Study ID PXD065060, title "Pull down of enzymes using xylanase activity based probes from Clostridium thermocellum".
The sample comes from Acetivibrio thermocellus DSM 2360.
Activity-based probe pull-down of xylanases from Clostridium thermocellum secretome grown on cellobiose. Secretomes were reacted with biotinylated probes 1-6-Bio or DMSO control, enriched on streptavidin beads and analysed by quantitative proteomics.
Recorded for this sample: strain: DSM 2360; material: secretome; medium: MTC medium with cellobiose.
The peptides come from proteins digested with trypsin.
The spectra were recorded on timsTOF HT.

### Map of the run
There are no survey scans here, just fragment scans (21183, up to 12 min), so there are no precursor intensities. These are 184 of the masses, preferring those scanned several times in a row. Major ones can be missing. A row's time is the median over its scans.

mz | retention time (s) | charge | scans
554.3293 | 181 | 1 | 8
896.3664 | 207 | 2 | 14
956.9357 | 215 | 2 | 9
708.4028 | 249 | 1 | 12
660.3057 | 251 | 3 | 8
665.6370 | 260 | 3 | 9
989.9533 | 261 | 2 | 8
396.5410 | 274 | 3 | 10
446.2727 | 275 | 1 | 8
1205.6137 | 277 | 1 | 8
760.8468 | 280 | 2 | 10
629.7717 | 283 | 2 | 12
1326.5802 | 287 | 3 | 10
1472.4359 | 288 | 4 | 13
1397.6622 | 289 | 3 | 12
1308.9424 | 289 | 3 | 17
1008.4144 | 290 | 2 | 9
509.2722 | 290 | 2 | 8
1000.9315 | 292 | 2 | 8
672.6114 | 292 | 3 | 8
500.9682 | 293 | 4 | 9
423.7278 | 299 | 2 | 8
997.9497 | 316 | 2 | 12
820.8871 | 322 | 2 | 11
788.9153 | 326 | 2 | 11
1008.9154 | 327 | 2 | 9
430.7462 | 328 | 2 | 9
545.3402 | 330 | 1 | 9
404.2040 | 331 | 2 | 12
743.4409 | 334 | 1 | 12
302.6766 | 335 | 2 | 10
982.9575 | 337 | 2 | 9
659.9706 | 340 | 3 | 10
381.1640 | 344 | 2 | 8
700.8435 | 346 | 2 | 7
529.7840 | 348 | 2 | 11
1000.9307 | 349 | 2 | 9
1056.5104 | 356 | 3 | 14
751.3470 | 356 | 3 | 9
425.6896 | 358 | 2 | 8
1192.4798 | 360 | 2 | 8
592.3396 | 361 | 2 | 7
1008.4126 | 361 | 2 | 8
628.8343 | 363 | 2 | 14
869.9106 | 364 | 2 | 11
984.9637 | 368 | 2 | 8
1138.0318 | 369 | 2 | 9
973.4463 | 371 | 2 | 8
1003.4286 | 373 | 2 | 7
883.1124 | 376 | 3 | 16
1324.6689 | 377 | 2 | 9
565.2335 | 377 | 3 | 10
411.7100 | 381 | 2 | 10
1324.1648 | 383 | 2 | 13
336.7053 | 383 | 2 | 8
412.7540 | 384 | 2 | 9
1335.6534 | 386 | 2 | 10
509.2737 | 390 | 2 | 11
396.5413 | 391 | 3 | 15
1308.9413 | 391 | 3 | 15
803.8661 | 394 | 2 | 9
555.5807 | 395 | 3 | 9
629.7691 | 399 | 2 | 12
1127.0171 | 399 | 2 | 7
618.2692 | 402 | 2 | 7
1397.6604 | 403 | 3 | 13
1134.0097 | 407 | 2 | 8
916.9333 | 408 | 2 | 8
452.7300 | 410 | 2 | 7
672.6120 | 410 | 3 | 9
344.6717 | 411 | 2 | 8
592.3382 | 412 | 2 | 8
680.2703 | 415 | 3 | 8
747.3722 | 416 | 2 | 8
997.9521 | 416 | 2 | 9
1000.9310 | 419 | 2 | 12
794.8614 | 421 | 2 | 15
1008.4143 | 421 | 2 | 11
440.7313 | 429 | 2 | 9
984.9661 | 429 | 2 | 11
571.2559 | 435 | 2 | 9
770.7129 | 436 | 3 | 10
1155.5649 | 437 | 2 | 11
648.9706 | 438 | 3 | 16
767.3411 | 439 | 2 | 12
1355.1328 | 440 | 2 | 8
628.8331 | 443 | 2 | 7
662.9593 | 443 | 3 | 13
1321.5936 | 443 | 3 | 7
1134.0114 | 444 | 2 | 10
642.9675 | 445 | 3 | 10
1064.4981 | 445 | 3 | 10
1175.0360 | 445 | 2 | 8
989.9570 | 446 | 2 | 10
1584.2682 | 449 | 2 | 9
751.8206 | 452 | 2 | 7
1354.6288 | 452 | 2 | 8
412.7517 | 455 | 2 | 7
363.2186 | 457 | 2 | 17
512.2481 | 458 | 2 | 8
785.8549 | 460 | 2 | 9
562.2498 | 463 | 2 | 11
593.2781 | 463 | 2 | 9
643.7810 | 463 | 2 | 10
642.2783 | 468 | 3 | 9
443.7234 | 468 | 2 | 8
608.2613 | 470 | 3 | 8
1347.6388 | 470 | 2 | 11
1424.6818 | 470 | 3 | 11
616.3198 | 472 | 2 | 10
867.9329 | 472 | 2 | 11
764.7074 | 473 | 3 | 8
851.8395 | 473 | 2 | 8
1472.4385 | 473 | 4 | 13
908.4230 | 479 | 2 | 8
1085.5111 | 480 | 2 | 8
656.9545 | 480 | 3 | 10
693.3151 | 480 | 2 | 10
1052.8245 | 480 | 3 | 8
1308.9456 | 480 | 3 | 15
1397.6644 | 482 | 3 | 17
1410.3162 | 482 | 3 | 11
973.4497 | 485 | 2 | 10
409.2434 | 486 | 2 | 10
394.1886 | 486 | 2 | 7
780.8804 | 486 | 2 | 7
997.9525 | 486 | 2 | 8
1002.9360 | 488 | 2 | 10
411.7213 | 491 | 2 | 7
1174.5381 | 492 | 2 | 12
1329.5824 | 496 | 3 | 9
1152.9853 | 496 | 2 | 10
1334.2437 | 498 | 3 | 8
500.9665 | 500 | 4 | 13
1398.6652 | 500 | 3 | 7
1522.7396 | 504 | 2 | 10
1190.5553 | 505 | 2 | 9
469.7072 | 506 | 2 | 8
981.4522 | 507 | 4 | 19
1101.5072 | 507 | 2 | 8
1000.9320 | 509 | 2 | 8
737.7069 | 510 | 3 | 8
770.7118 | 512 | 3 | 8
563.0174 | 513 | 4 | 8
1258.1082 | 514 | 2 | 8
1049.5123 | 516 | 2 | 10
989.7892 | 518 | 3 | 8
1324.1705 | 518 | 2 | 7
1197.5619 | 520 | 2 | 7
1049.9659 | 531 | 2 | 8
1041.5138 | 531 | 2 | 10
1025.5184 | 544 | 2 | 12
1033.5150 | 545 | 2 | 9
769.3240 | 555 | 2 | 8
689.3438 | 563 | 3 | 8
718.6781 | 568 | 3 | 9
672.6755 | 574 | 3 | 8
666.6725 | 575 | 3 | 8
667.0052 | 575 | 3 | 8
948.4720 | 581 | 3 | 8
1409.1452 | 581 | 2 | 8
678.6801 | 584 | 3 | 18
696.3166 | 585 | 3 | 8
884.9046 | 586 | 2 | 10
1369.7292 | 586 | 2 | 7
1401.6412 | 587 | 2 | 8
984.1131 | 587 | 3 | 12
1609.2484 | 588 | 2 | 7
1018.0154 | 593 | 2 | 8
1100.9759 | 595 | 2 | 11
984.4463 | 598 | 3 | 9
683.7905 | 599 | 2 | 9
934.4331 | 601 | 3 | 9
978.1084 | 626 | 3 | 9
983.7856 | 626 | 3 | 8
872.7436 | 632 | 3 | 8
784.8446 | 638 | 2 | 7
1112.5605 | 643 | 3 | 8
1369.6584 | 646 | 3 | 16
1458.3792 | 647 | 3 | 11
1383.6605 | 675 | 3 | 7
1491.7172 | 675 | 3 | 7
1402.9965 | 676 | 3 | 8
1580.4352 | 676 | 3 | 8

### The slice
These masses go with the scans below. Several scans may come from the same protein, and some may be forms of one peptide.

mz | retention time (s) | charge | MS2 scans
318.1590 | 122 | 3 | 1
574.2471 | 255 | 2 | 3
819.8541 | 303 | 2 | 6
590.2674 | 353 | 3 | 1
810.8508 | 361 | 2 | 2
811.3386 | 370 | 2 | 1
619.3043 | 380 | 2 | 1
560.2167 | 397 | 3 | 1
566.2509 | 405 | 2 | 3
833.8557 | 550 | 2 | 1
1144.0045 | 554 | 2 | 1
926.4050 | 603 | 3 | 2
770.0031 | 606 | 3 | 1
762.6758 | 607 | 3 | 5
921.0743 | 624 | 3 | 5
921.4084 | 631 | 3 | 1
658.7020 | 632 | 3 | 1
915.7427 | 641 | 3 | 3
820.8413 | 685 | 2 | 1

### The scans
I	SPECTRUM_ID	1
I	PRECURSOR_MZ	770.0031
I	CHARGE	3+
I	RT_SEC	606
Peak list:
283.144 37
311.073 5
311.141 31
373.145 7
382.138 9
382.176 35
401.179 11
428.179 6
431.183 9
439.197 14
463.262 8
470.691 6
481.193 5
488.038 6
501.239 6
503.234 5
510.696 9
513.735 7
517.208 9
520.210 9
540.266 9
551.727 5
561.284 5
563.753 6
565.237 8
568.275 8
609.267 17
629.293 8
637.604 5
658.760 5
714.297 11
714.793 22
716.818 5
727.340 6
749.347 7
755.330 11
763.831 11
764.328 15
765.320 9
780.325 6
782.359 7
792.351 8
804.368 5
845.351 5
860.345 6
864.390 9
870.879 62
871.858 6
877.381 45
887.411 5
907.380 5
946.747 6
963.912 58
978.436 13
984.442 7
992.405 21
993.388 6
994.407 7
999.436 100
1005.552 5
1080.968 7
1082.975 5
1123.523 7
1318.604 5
Likeliest peptide: FYAWDVVNEAVDPNTSDGMR and a sodium ion in place of a proton (+21.982 Da), position not fixed by the fragments, 0.90
Protein: Beta-xylanase (Cthe_1838, A3DGI0)
Fragment annotation:
- a2, 283.144
- b2, 311.141
- b3, 382.176
- int(WDV), 401.179
- int(DPNT), 428.179
- y8 2+, 439.197
- y5, 565.237
- y13 2+, 714.297
- y14-NH3 2+, 755.330
- y14 2+, 763.831
- prec-NH3 3+, 764.328
- y7, 780.325
- b6, 782.359
- y15-H2O 2+, 804.368
- y8-NH3, 860.345
- y16 2+, 870.879
- y8, 877.381
- y17 2+, 963.912
- b8-NH3, 978.436
- y9, 992.405
- y18 2+, 999.436
- y19 2+, 1080.968

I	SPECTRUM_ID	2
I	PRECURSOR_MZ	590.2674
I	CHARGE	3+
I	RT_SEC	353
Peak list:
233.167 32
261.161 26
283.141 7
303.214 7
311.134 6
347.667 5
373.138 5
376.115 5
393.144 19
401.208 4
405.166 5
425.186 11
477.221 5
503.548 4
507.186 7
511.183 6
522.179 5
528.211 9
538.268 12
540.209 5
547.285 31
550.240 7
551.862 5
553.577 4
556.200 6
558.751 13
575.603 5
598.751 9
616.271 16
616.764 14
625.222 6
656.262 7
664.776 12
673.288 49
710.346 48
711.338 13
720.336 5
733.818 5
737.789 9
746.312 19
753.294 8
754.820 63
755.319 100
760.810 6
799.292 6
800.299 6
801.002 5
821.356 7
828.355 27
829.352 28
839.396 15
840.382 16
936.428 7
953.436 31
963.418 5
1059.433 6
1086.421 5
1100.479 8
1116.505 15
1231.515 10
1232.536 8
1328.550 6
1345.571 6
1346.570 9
Likeliest peptide: LFYNDYNEYEDRK, 0.99
Protein: Beta-xylanase (Cthe_1838, A3DGI0)
Fragment annotation:
- a2, 233.167
- b2, 261.161
- y2, 303.214
- int(YND), 393.144
- int(FYN), 425.186
- y7 2+, 477.221
- y11 3+, 503.548
- int(NDYN), 507.186
- b4, 538.268
- int(FYND), 540.209
- y4, 547.285
- y8-NH3 2+, 550.240
- y8 2+, 558.751
- y9 2+, 616.271
- y10-NH3 2+, 664.776
- y10 2+, 673.288
- y5, 710.346
- y11-NH3 2+, 746.312
- y11 2+, 754.820
- y11 2+ M+1, 755.319
- y12 2+, 828.355
- y6, 839.396
- y7, 953.436
- b8, 1059.433
- y8, 1116.505
- y9, 1231.515
- y10-NH3, 1328.550
- y10, 1345.571
- y10 M+1, 1346.570

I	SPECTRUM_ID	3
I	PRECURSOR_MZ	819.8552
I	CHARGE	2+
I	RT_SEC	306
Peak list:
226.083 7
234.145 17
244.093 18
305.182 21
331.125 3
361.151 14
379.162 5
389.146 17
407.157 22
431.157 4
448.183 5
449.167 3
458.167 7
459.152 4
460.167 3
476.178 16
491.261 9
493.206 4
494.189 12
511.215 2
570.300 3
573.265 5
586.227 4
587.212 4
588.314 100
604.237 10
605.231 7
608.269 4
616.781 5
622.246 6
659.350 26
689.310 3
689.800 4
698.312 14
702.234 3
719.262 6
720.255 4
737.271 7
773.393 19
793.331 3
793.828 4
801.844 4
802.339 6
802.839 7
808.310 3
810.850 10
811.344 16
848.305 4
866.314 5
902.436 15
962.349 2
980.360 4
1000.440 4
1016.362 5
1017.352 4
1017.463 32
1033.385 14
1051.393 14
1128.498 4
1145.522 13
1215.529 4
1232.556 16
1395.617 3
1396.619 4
Likeliest peptide: ENYSQDENAPWASK, 0.99
Protein: Beta-xylanase (Cthe_1838, A3DGI0)
Fragment annotation:
- b2-H2O, 226.083
- y2, 234.145
- b2, 244.093
- y3, 305.182
- int(SQD), 331.125
- a3, 379.162
- b3-H2O, 389.146
- b3, 407.157
- int(SQDE), 460.167
- b4-H2O, 476.178
- y4, 491.261
- int(NYSQ), 493.206
- b4, 494.189
- y5-H2O, 570.300
- y10 2+, 573.265
- y5, 588.314
- b5-H2O, 604.237
- y11-NH3 2+, 608.269
- y11 2+, 616.781
- b5, 622.246
- y6, 659.350
- y12-H2O 2+, 689.310
- y12-NH3 2+, 689.800
- y12 2+, 698.312
- b6-H2O, 719.262
- b6, 737.271
- y7, 773.393
- prec-H2O 2+, 810.850
- prec-NH3 2+, 811.344
- b7-H2O, 848.305
- b7, 866.314
- y8, 902.436
- b8-H2O, 962.349
- b8, 980.360
- y9-NH3, 1000.440
- y9, 1017.463
- b9-H2O, 1033.385
- b9, 1051.393
- y10-NH3, 1128.498
- y10, 1145.522
- y11-NH3, 1215.529
- y11, 1232.556
- y12, 1395.617
- y12 M+1, 1396.619

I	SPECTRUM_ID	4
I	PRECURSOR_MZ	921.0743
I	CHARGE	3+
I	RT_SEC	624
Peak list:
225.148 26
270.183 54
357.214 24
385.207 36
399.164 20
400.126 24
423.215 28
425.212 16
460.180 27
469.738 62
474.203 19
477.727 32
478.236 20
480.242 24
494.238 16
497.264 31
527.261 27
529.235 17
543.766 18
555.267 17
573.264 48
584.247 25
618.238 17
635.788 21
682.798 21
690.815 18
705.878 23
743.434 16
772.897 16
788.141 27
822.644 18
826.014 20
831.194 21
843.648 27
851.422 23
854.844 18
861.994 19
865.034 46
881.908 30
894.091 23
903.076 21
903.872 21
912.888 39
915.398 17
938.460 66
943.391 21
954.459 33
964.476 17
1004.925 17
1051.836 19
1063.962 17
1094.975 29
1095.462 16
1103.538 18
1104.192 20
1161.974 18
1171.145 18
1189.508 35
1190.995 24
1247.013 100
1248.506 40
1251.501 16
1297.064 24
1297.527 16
Likeliest peptide: GLVDGMGMQSHWVM(+15.99)DYPSISMFEK, 0.55
Protein: Beta-xylanase (Cthe_1838, A3DGI0), if the peptide is right
Fragment annotation:
- b3, 270.183
- a4, 357.214
- b4, 385.207
- int(HWV), 423.215
- y8 2+, 469.738
- b6-H2O, 555.267
- b6, 573.264
- b13-H2O 2+, 690.815
- b16-NH3 2+, 903.872
- prec-NH3 3+, 915.398
- y8, 938.460
- y18 2+, 1094.975
- b11-H2O, 1095.462

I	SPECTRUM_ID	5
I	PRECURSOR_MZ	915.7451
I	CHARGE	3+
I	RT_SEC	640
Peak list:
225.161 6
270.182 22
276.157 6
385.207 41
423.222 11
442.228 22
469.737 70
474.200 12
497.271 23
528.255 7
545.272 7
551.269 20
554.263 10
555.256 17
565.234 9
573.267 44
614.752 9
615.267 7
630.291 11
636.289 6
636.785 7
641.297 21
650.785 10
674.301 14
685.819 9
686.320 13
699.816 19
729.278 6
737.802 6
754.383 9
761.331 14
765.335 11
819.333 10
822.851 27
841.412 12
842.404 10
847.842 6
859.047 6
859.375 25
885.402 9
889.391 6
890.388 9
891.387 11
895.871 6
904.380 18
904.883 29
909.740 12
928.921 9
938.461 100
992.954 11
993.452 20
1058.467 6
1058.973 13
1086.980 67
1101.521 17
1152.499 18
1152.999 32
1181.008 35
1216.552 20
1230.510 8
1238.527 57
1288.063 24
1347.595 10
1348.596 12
Likeliest peptide: GLVDGMGMQSHWVMDYPSISMFEK, 0.99
Protein: Beta-xylanase (Cthe_1838, A3DGI0)
Fragment annotation:
- b3, 270.182
- y2, 276.157
- b4, 385.207
- y3, 423.222
- b5, 442.228
- y8 2+, 469.737
- a6, 545.272
- y9 2+, 551.269
- y4, 554.263
- b6-H2O, 555.256
- b6, 573.267
- b7, 630.291
- y5, 641.297
- y11 2+, 674.301
- b13 2+, 699.816
- y6, 754.383
- b8, 761.331
- b14 2+, 765.335
- b15 2+, 822.851
- y7, 841.412
- y22 3+, 859.047
- y14 2+, 885.402
- b9, 889.391
- b16-NH3 2+, 895.871
- b16 2+, 904.380
- b16 2+ M+1, 904.883
- prec-H2O 3+, 909.740
- y15 2+, 928.921
- y8, 938.461
- y16 2+, 992.954
- y16 2+ M+1, 993.452
- y17 2+, 1058.467
- y17 2+ M+1, 1058.973
- y18 2+, 1086.980
- y9, 1101.521
- y19 2+, 1152.499
- b21-H2O 2+, 1152.999
- y20 2+, 1181.008
- y10, 1216.552
- y21 2+, 1238.527
- y22 2+, 1288.063
- y11, 1347.595
- y11 M+1, 1348.596

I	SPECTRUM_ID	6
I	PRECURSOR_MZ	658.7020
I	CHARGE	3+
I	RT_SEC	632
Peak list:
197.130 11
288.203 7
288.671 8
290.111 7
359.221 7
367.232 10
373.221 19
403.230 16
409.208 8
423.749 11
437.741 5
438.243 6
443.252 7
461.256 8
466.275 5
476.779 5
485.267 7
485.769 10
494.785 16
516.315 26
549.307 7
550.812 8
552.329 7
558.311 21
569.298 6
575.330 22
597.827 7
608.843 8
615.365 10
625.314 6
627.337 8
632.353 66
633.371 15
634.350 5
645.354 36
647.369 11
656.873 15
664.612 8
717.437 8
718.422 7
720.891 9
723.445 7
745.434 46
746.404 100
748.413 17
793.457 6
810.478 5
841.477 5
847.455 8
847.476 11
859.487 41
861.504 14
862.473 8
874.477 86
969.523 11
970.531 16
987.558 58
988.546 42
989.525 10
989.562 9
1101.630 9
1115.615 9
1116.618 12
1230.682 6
Likeliest peptide: RYAALGLEIQLTELDIR, 0.99
Protein: Beta-xylanase (Cthe_1838, A3DGI0)
Fragment annotation:
- y2, 288.203
- b7 2+, 373.221
- y3, 403.230
- b8 2+, 437.741
- y8-H2O 2+, 485.267
- b9-NH3 2+, 485.769
- y4, 516.315
- b10-H2O 2+, 549.307
- y9 2+, 550.812
- b10 2+, 558.311
- b5, 575.330
- y5-H2O, 627.337
- b6, 632.353
- y5, 645.354
- b12-NH3 2+, 656.873
- a7, 717.437
- b13-H2O 2+, 720.891
- b7, 745.434
- y6, 746.404
- y13-NH3 2+, 748.413
- y7-H2O, 841.477
- y7, 859.487
- b8, 874.477
- y8-H2O, 969.523
- b9-NH3, 970.531
- b9, 987.558
- b10, 1115.615
- b10 M+1, 1116.618

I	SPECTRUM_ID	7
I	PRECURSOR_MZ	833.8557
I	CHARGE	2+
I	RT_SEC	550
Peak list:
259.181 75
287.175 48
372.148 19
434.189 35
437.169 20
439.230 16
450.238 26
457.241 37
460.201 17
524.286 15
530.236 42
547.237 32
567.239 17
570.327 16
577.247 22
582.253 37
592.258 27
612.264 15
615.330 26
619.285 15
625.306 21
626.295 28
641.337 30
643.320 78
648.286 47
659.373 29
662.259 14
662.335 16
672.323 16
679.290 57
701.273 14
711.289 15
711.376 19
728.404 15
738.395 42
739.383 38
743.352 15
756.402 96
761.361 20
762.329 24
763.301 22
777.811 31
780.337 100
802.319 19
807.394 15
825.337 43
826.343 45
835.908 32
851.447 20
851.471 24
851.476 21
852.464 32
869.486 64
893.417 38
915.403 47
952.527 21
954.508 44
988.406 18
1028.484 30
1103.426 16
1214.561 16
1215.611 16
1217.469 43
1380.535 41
Likeliest peptide: (+26.02)-LFYNDYNEYEDR, 0.85
Protein: Beta-xylanase (Cthe_1838, A3DGI0)
Fragment annotation:
- a2, 259.181
- b2, 287.175
- b3, 450.238
- y4, 582.253
- y5, 711.289
- y6, 825.337
- y6 M+1, 826.343
- y7, 988.406
- y8, 1103.426
- y9, 1217.469
- y10, 1380.535

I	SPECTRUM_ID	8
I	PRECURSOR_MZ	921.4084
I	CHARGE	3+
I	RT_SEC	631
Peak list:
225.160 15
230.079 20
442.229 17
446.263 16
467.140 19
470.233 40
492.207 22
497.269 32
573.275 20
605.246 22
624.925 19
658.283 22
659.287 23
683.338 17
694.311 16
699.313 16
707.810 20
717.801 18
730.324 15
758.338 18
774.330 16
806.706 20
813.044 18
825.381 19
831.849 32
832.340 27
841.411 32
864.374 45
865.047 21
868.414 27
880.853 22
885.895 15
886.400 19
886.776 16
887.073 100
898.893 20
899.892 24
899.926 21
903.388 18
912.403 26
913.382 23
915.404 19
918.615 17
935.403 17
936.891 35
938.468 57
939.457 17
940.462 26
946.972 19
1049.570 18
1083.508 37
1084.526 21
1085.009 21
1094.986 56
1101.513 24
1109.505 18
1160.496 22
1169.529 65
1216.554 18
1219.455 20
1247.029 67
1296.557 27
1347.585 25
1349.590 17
Likeliest peptide: GLVDGMGM(+15.99)QSHWVMDYPSISMFEK via the M+1 peak, 0.65 / GLVDGMGMQSHW(+15.99)VMDYPSISMFEK via the M+1 peak, 0.15 / GLVDGMGMQSH(+15.99)WVMDYPSISMFEK via the M+1 peak, 0.05
The site of the modification is ambiguous.
Protein: Beta-xylanase (Cthe_1838, A3DGI0)
Fragment annotation under the best match:
- b5, 442.229
- b6, 573.275
- b12 2+, 658.283
- b13-NH3 2+, 699.313
- b13 2+, 707.810
- y7, 841.411
- y22 3+, 864.374
- b16-H2O 2+, 903.388
- prec-NH3 3+, 915.404
- y8, 938.468
- y9-H2O, 1083.508
- y18 2+, 1094.986
- y9, 1101.513
- y19 2+, 1160.496
- y10, 1216.554
- y11, 1347.585

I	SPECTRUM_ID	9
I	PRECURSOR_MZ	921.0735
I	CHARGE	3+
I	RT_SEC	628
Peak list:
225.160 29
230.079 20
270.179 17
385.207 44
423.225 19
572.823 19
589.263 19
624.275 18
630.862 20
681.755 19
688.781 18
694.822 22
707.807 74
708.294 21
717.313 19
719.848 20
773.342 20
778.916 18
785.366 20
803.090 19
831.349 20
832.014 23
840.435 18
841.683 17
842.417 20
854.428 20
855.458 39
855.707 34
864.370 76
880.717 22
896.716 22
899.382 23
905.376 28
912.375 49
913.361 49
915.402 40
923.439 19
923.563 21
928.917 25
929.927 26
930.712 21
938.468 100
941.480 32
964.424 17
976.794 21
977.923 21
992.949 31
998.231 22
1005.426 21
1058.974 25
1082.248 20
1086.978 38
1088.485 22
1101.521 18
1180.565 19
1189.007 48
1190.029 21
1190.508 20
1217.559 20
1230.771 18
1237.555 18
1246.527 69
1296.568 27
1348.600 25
Compared with scan 5, this peptide measures about 15.99 Da heavier. The peaks in common include scan 5's b3, b4, y3, y8, y9, y15 2+, y16 2+ and y18 2+. Moved by the same mass, divided by the ion's charge: scan 5's b6 to 589.263, b9 to 905.376, b13 2+ to 707.807, b14 2+ to 773.342, b16 2+ to 912.375.
Likeliest peptide: GLVDGM(+15.99)GMQSHWVMDYPSISMFEK, 0.90
Protein: Beta-xylanase (Cthe_1838, A3DGI0)
Fragment annotation:
- b3, 270.179
- b4, 385.207
- y3, 423.225
- b6, 589.263
- y5-NH3, 624.275
- b13 2+, 707.807
- b14 2+, 773.342
- y21 3+, 831.349
- y22 3+, 864.370
- b9, 905.376
- b16 2+, 912.375
- prec-NH3 3+, 915.402
- y15 2+, 928.917
- y8, 938.468
- y16 2+, 992.949
- y18 2+, 1086.978
- y9, 1101.521
- y20 2+, 1189.007
- y21 2+, 1246.527

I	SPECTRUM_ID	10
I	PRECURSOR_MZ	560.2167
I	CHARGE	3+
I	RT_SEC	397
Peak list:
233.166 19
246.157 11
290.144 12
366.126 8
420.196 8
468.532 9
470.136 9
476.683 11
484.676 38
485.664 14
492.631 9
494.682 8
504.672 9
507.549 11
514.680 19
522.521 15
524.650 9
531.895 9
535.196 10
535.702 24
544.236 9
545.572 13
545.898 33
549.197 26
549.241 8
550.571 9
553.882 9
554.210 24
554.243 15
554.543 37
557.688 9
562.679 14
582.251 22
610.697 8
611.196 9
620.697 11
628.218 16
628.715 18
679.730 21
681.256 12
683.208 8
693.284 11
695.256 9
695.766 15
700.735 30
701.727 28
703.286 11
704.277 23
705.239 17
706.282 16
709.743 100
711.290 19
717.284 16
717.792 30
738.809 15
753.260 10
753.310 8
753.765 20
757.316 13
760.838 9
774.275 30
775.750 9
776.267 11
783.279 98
Compared with scan 2, the neutral mass is about 90.15 Da lighter. Moved by the same mass, divided by the ion's charge: scan 2's y10 2+ to 628.218 (y9 2+ here), y11 2+ to 709.743 (y10 2+ here), y12 2+ to 783.279 (y11 2+ here).
Likeliest peptide: LFYNDYNEYEDR + a calcium ion in place of two protons (+37.947 Da) (site open), 0.90
Protein: Beta-xylanase (Cthe_1838, A3DGI0)
Fragment annotation:
- a2, 233.166
- y2, 290.144
- y11 3+, 522.521
- prec-H2O 3+, 554.210
- prec-NH3 3+, 554.543
- y8-NH3 2+, 562.679
- y4, 582.251
- y9 2+, 628.218
- y9 2+ M+1, 628.715
- y5-H2O, 693.284
- y10-H2O 2+, 700.735
- y10 2+, 709.743
- y5, 711.290
- y11-H2O 2+, 774.275
- y11 2+, 783.279

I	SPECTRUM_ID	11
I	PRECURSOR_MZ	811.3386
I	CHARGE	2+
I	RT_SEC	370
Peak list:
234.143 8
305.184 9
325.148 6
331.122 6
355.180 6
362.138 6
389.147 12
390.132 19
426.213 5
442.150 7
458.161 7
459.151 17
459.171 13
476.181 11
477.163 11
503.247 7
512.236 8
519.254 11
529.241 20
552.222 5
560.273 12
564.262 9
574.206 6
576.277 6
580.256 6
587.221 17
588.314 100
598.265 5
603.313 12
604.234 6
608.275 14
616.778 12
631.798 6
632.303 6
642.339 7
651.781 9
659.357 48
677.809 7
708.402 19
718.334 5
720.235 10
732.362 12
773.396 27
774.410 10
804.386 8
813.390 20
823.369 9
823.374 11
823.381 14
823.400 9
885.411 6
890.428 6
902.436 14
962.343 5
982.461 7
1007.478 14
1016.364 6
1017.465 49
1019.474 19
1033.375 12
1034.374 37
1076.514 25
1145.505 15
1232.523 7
Compared with scan 3, the neutral mass is about 17.03 Da lighter. Recurring here: that scan's y3, y5, y6, y7, y8, y9, y10 and y11 2+. Shifted by that mass: that scan's b3 to 390.132, b4 to 477.163, b6 to 720.235, b9 to 1034.374.
Likeliest peptide: EN(-17.03)YSQDENAPWASK, 0.65
Protein: Beta-xylanase (Cthe_1838, A3DGI0), if the peptide is right
Fragment annotation:
- y2, 234.143
- y3, 305.184
- a3, 362.138
- b3, 390.132
- int(APWA), 426.213
- b4-H2O, 459.151
- int(N(-17.03)YSQ), 476.181
- b4, 477.163
- y10-H2O 2+, 564.262
- y5, 588.314
- y11-NH3 2+, 608.275
- y11 2+, 616.778
- y6, 659.357
- b6, 720.235
- y7, 773.396
- y8-NH3, 885.411
- y8, 902.436
- b9-H2O, 1016.364
- y9, 1017.465
- b9, 1034.374
- y10, 1145.505

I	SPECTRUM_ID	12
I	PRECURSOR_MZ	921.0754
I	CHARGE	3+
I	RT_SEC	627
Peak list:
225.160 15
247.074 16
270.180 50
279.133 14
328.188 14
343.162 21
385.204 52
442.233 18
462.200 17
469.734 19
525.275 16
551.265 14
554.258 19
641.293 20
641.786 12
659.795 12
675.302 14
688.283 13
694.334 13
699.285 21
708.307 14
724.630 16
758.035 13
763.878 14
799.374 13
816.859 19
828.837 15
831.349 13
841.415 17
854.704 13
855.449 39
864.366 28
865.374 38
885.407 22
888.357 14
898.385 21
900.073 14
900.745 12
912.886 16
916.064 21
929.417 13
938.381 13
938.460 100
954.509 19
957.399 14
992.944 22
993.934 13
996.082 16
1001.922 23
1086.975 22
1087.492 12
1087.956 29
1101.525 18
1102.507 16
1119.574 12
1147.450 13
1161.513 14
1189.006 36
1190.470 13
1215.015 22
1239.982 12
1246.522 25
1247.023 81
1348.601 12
Same precursor as scan 9 and at about the same time. Recurring here: that scan's y8, y9, y16 2+, y18 2+, y20 2+, y21 2+, y21 3+ and y22 3+.
Likeliest peptide: GLVDGM(+15.99)GMQSHWVMDYPSISMFEK, 0.80 / GLVDGMGM(+15.99)QSHWVMDYPSISMFEK, 0.05
The site of the modification is ambiguous.
Protein: Beta-xylanase (Cthe_1838, A3DGI0)
Fragment annotation under the best match:
- b3, 270.180
- int(LVD), 328.188
- b4, 385.204
- y8 2+, 469.734
- y9 2+, 551.265
- y4, 554.258
- y5, 641.293
- y21 3+, 831.349
- y7, 841.415
- y22 3+, 864.366
- y14 2+, 885.407
- b9-NH3, 888.357
- y8, 938.460
- y16 2+, 992.944
- y18 2+, 1086.975
- y9, 1101.525
- y20 2+, 1189.006
- y21 2+, 1246.522

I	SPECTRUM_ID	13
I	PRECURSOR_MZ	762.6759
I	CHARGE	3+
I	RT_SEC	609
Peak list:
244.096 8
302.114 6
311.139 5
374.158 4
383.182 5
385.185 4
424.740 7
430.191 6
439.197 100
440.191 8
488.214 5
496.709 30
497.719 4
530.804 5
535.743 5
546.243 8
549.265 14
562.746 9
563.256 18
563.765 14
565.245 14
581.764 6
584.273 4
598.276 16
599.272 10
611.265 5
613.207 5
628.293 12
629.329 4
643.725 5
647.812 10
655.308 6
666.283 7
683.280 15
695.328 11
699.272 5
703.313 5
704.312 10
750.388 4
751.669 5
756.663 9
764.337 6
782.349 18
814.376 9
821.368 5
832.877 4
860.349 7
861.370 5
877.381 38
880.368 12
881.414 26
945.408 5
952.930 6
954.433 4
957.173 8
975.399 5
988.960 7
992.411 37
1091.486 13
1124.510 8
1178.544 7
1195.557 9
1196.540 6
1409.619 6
Relative to scan 1, the neutral mass is about 21.98 Da lighter. The peaks in common include scan 1's b2, b6, y5, y8, y8 2+ and y9. Moved by the same mass, divided by the ion's charge: scan 1's y13 2+ to 703.313, y17 2+ to 952.930.
Likeliest peptide: FYAWDVVNEAVDPNTSDGMR, 0.99
Protein: Beta-xylanase (Cthe_1838, A3DGI0)
Fragment annotation:
- int(WD), 302.114
- b2, 311.139
- y8-H2O 2+, 430.191
- y8 2+, 439.197
- y9 2+, 496.709
- y10 2+, 546.243
- y5, 565.245
- y11 2+, 581.764
- y6, 666.283
- b5, 683.280
- y13 2+, 703.313
- prec-H2O 3+, 756.663
- b6-H2O, 764.337
- b6, 782.349
- y8-NH3, 860.349
- y8, 877.381
- b7, 881.414
- y17 2+, 952.930
- y9-NH3, 975.399
- y9, 992.411
- y10, 1091.486
- b9, 1124.510
- b10, 1195.557
- b12, 1409.619

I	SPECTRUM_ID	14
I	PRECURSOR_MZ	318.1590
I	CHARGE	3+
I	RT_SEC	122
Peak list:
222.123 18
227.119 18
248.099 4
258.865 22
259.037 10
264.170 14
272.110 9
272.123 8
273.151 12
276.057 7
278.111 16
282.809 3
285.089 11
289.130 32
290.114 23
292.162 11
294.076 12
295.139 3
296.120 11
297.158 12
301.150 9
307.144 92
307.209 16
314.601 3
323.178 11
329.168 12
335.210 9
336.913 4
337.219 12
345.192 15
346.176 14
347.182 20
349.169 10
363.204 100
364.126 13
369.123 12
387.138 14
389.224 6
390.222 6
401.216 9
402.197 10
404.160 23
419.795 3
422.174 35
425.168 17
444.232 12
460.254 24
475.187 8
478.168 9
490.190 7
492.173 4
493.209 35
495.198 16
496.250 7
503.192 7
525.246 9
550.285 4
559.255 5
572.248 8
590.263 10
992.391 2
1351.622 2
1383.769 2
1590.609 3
Likeliest peptide: KYAPADC(+57.02)K, 0.99
Protein: Beta-xylanase (Cthe_1838, A3DGI0)
Fragment annotation:
- a2, 264.170
- y2-NH3, 290.114
- y2, 307.144
- a3, 335.210
- b3-H2O, 345.192
- b3-NH3, 346.176
- b3, 363.204
- y3-H2O, 404.160
- y3, 422.174
- b4, 460.254
- y4, 493.209
- y5-H2O, 572.248
- y5, 590.263

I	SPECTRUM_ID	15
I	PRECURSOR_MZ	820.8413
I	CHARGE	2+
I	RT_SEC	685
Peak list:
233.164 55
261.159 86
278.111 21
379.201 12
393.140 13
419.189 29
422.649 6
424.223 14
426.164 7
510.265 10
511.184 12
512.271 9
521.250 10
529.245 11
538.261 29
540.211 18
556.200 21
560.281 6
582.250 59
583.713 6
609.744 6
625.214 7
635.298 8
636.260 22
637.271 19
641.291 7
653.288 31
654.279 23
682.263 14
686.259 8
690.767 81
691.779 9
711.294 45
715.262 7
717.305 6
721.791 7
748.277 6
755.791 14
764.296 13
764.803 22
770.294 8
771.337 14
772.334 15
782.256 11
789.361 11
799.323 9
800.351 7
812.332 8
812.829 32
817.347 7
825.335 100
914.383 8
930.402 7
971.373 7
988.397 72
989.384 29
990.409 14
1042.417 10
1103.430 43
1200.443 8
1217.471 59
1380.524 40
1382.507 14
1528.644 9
Compared with scan 7, the neutral mass is about 26.03 Da lighter. Recurring here: scan 7's y4, y5, y6, y7, y8, y9 and y10.
Likeliest peptide: LFYNDYNEYEDR, 0.90
Protein: Beta-xylanase (Cthe_1838, A3DGI0)
Fragment annotation:
- a2, 233.164
- b2, 261.159
- int(YN), 278.111
- int(YND), 393.140
- y3, 419.189
- b3, 424.223
- b4, 538.261
- int(FYND), 540.211
- int(YNDY), 556.200
- y4, 582.250
- b5-NH3, 636.260
- b5, 653.288
- y10-NH3 2+, 682.263
- y10 2+, 690.767
- y5, 711.294
- y11-NH3 2+, 755.791
- y11 2+, 764.296
- y11 2+ M+1, 764.803
- b6-NH3, 799.323
- prec-NH3 2+, 812.332
- y6, 825.335
- b7, 930.402
- y7-NH3, 971.373
- y7, 988.397
- b8-NH3, 1042.417
- y8, 1103.430
- y9-NH3, 1200.443
- y9, 1217.471
- y10, 1380.524

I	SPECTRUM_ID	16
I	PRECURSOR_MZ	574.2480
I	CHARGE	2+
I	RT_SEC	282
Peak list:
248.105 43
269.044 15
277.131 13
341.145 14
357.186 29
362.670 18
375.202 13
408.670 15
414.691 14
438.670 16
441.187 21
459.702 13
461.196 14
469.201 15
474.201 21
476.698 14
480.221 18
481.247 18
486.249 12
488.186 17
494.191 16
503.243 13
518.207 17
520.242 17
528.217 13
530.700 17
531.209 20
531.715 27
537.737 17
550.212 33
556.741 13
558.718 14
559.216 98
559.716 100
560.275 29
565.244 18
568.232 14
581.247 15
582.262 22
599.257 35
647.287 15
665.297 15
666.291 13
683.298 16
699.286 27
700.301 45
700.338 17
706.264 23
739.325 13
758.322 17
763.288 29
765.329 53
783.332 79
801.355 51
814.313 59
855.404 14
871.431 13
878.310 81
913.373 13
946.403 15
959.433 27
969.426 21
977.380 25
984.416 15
Likeliest peptide: GLVDGMGM(+15.99)QSH, 0.65 / GLVDGM(+15.99)GMQSH, 0.10
The site of the modification is ambiguous.
Protein: Beta-xylanase (Cthe_1838, A3DGI0), if the peptide is right
Fragment annotation under the best match:
- y4, 518.207
- prec-H2O 2+, 565.244
- y7-CH4SO, 699.286
- y6, 706.264
- y7, 763.288
- y8-CH4SO, 814.313
- y8, 878.310
- y9, 977.380

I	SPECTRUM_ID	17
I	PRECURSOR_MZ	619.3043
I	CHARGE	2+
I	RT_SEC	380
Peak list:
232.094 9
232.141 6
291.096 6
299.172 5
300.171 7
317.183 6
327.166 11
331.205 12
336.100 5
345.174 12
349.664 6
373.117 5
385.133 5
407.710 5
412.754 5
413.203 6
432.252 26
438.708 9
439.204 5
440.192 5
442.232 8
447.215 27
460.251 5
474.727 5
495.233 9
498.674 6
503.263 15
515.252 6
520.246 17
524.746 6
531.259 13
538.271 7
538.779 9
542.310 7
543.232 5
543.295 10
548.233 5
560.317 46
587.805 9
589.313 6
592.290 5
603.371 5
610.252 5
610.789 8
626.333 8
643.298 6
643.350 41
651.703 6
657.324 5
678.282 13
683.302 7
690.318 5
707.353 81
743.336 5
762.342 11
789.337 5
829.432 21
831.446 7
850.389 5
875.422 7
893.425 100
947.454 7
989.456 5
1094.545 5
Likeliest peptide: GSSLWM(+15.99)QTVGR, 0.99
Protein: Beta-xylanase (Cthe_1838, A3DGI0)
Fragment annotation:
- b3, 232.094
- y2, 232.141
- int(LW), 300.171
- b4-H2O, 327.166
- y3, 331.205
- b4, 345.174
- y4, 432.252
- y7-NH3 2+, 438.708
- y7 2+, 447.215
- b5, 531.259
- y9-H2O 2+, 538.271
- y5-H2O, 542.310
- y5-NH3, 543.295
- y5, 560.317
- prec-NH3 2+, 610.789
- y6-CH4SO, 643.350
- b6, 678.282
- y6-NH3, 690.318
- y6, 707.353
- b7-NH3, 789.337
- y7-CH4SO, 829.432
- y7-H2O, 875.422
- y7, 893.425
- b9-NH3, 989.456

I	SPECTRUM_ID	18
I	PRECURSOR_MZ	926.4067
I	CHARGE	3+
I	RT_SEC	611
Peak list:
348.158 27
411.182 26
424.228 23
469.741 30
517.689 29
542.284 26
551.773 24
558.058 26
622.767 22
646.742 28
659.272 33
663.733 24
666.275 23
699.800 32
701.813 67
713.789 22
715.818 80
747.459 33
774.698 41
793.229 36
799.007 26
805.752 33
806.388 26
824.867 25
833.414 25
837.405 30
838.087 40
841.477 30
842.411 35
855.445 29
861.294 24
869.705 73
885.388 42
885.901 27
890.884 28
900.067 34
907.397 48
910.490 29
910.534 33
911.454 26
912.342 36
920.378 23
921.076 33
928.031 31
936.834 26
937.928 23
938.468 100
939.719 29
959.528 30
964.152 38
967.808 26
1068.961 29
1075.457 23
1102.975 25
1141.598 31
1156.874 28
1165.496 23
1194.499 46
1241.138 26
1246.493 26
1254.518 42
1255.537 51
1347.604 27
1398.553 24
Likeliest peptide: GLVDGM(+15.99)GM(+15.99)QSHWVMDYPSISMFEK, 0.50 / GLVDGMGM(+15.99)QSH(+15.99)WVMDYPSISMFEK, 0.15 / GLVDGMGM(+15.99)QSHW(+15.99)VMDYPSISMFEK, 0.15 / GLVDGMGM(+15.99)QSHWVM(+15.99)DYPSISMFEK, 0.10
The site of the modification is ambiguous.
Protein: Beta-xylanase (Cthe_1838, A3DGI0)
Fragment annotation under the best match:
- y8 2+, 469.741
- b12 2+, 666.275
- b13 2+, 715.818
- y22 3+, 869.705
- y14 2+, 885.388
- y23 3+, 907.397
- b16 2+, 920.378
- y8, 938.468
- b19 2+, 1068.961
- y21 2+, 1254.518
- y11, 1347.604

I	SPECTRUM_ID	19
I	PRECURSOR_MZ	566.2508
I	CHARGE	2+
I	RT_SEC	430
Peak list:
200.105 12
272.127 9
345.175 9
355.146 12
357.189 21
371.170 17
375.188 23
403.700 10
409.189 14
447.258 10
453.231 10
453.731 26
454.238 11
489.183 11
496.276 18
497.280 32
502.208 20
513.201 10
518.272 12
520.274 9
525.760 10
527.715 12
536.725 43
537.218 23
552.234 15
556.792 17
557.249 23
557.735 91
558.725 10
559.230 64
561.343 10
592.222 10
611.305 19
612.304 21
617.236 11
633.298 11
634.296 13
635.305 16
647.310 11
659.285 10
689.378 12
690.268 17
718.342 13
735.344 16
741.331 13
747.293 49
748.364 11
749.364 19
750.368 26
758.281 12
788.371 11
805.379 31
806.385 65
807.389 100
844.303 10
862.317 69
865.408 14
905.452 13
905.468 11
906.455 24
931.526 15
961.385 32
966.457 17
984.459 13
Likeliest peptide: GLVDGMGMQSH, 0.99
Protein: Beta-xylanase (Cthe_1838, A3DGI0)
Fragment annotation:
- y3, 371.170
- y4, 502.208
- prec-H2O 2+, 557.249
- prec-NH3 2+, 557.735
- y5, 559.230
- y6, 690.268
- y7, 747.293
- y8-H2O, 844.303
- y8, 862.317
- y9, 961.385

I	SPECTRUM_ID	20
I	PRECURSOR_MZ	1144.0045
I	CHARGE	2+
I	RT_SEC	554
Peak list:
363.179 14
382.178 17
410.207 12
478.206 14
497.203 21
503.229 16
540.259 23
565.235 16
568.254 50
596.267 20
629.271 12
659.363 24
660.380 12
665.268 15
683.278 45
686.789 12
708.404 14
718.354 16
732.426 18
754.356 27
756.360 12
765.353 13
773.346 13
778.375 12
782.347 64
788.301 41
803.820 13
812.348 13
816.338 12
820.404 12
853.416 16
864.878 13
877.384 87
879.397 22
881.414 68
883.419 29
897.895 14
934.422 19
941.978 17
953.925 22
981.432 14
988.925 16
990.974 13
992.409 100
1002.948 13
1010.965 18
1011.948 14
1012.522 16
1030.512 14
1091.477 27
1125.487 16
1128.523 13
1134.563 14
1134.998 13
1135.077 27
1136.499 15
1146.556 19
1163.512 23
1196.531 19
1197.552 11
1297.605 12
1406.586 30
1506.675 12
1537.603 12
Against scan 13, this peptide measures about 0.99 Da heavier. Shared peaks include scan 13's b5, b6, b7, y5, y8, y9 and y10. Shifted by that mass: that scan's b9 to 1125.487, b10 to 1196.531.
Likeliest peptide: FYAWDVVN(+0.98)EAVDPNTSDGMR, 0.90
Protein: Beta-xylanase (Cthe_1838, A3DGI0)
Fragment annotation:
- y3, 363.179
- b3, 382.178
- y4, 478.206
- a4, 540.259
- y5, 565.235
- b4, 568.254
- b5-H2O, 665.268
- b5, 683.278
- a6, 754.356
- b6, 782.347
- a7, 853.416
- y8, 877.384
- b7, 881.414
- y18 2+, 988.925
- y9, 992.409
- y10, 1091.477
- b9, 1125.487
- prec-H2O 2+, 1134.998
- b10, 1196.531
- y13, 1406.586

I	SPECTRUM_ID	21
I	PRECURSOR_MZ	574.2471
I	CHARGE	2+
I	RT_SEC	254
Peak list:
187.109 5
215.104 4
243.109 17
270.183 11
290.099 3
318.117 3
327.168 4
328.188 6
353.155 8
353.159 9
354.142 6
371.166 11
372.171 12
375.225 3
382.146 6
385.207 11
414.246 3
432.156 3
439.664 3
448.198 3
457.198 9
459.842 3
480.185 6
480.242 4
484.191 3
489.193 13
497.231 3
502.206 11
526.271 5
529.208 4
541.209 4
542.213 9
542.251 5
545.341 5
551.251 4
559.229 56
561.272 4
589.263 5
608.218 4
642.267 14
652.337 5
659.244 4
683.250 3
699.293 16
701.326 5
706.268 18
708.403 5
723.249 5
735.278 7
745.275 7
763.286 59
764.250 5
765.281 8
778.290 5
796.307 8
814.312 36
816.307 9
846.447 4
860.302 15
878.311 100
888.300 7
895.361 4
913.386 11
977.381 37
Compared with scan 19, this peptide measures about 15.99 Da heavier. The peaks in common include that scan's y3, y4 and y5. Shifted by that mass: scan 19's y6 to 706.268, y7 to 763.286, y8 to 878.311, y9 to 977.381.
Likeliest peptide: GLVDGM(+15.99)GMQSH, 0.99
Protein: Beta-xylanase (Cthe_1838, A3DGI0)
Fragment annotation:
- int(VD-CO), 187.109
- int(VD), 215.104
- y2, 243.109
- b3, 270.183
- int(LVD), 328.188
- y3-H2O, 353.155
- y3-NH3, 354.142
- y3, 371.166
- y7 2+, 382.146
- b4, 385.207
- y8 2+, 439.664
- y9-CH4SO 2+, 457.198
- y9-H2O 2+, 480.185
- y9 2+, 489.193
- y4, 502.206
- prec-CH4SO 2+, 542.251
- y5, 559.229
- a6, 561.272
- b6, 589.263
- y6-CH4SO, 642.267
- y6, 706.268
- y7-H2O, 745.275
- y7, 763.286
- y8-CH4SO, 814.312
- y8-H2O, 860.302
- y8, 878.311
- y9-CH4SO, 913.386
- y9, 977.381

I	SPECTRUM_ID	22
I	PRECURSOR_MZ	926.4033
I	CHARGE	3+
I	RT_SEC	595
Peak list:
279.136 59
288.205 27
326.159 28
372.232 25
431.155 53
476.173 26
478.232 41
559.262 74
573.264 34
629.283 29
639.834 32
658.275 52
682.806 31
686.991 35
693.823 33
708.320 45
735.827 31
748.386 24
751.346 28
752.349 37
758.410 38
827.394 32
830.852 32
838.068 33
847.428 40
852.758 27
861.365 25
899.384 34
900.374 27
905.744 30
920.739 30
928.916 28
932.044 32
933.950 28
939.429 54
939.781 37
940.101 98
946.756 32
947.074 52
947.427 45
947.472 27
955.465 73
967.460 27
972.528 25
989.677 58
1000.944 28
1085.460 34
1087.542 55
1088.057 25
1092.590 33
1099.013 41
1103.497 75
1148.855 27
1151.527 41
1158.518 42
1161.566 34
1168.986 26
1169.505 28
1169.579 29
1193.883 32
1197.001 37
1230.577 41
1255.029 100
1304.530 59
Likeliest peptide: GLVDGMGM(+15.99)QSHWVMDYPSISM(+15.99)FEK, 0.30 / GLVDGMGM(+15.99)QSHWVM(+15.99)DYPSISMFEK, 0.10 / GLVDGM(+15.99)GMQSHWVMDYPSISM(+15.99)FEK, 0.10
The site of the modification is ambiguous.
Protein: Beta-xylanase (Cthe_1838, A3DGI0), if the peptide is right
Fragment annotation under the best match:
- y9 2+, 559.262
- b6, 573.264
- b12 2+, 658.275
- y6-H2O, 752.349
- b15 2+, 830.852
- prec-NH3 3+, 920.739
- y16 2+, 1000.944
- b21-H2O 2+, 1168.986
- y20 2+, 1197.001

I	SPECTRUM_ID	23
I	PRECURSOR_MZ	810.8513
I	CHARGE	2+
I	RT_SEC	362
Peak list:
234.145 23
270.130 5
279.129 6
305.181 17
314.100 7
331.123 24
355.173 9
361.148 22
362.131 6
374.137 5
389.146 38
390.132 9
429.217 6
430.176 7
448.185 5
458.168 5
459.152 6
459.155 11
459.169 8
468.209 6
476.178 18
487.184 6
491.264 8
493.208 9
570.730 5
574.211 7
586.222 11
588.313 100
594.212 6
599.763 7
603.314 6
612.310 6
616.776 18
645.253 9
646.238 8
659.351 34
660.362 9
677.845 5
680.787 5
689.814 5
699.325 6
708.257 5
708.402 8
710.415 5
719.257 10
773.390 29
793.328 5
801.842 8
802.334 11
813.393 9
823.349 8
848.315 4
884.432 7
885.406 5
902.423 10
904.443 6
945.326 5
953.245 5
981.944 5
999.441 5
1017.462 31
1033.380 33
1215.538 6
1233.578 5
Compared with scan 3, the neutral mass is about 18.01 Da lighter. Shared peaks include scan 3's y3, y4, y5, y6, y7, y8, y9 and y11 2+. Shifted by that mass: scan 3's b3 to 389.146, b4 to 476.178, b6 to 719.257, b7 to 848.315, b9 to 1033.380.
Likeliest peptide: (-18.01)-ENYSQDENAPWASK, 0.75
Protein: Beta-xylanase (Cthe_1838, A3DGI0), if the peptide is right
Fragment annotation:
- y2, 234.145
- y3, 305.181
- int(SQD), 331.123
- int(APW), 355.173
- a3, 361.148
- b3, 389.146
- a4, 448.185
- b4-H2O, 458.168
- b4-NH3, 459.152
- b4, 476.178
- y4, 491.264
- b5-H2O, 586.222
- y5, 588.313
- y11 2+, 616.776
- y6, 659.351
- b6, 719.257
- y7, 773.390
- prec-H2O 2+, 801.842
- prec-NH3 2+, 802.334
- b7, 848.315
- y8-H2O, 884.432
- y8-NH3, 885.406
- y8, 902.423
- b8-NH3, 945.326
- y9-H2O, 999.441
- y9, 1017.462
- b9, 1033.380
- y11-NH3, 1215.538

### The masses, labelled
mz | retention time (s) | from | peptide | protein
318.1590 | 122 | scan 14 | KYAPADC(+57.02)K | Beta-xylanase (A3DGI0)
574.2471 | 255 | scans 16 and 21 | GLVDGM(+15.99)GMQSH | Beta-xylanase (A3DGI0)
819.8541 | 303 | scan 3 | ENYSQDENAPWASK | Beta-xylanase (A3DGI0)
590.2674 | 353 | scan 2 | LFYNDYNEYEDRK | Beta-xylanase (A3DGI0)
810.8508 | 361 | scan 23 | (-18.01)-ENYSQDENAPWASK (uncertain) | Beta-xylanase (A3DGI0), if the peptide is right
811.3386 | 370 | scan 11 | EN(-17.03)YSQDENAPWASK (uncertain) | Beta-xylanase (A3DGI0), if the peptide is right
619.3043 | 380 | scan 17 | GSSLWM(+15.99)QTVGR | Beta-xylanase (A3DGI0)
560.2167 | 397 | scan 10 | LFYNDYNEYEDR, carrying a calcium ion in place of two protons (+37.947 Da) at an undetermined site | Beta-xylanase (A3DGI0)
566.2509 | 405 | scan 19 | GLVDGMGMQSH | Beta-xylanase (A3DGI0)
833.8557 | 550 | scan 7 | (+26.02)-LFYNDYNEYEDR | Beta-xylanase (A3DGI0)
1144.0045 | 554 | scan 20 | FYAWDVVN(+0.98)EAVDPNTSDGMR | Beta-xylanase (A3DGI0)
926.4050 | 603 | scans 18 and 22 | GLVDGM(+15.99)GM(+15.99)QSHWVMDYPSISMFEK (site uncertain) | Beta-xylanase (A3DGI0)
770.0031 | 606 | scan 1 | FYAWDVVNEAVDPNTSDGMR and a sodium ion in place of a proton (+21.982 Da), position not fixed by the fragments | Beta-xylanase (A3DGI0)
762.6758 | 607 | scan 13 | FYAWDVVNEAVDPNTSDGMR | Beta-xylanase (A3DGI0)
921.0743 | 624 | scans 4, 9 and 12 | GLVDGM(+15.99)GMQSHWVMDYPSISMFEK | Beta-xylanase (A3DGI0)
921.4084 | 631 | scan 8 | GLVDGMGM(+15.99)QSHWVMDYPSISMFEK via the M+1 peak (site uncertain) | Beta-xylanase (A3DGI0)
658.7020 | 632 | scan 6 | RYAALGLEIQLTELDIR | Beta-xylanase (A3DGI0)
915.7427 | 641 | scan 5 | GLVDGMGMQSHWVMDYPSISMFEK | Beta-xylanase (A3DGI0)
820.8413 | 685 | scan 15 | LFYNDYNEYEDR | Beta-xylanase (A3DGI0)

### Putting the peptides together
- Scans 1, 2, 3, 5, 6, 7, 8, 9, 10, 12, 13, 14, 15, 17, 18, 19, 20 and 21: 9 peptides of Beta-xylanase (Cthe_1838, A3DGI0). These scans cover residues 304-317, 344-363, 373-383, 395-415, 430-453 and 457-473 of its 619 residues. Scans 4, 11, 16, 22 and 23 may belong here too.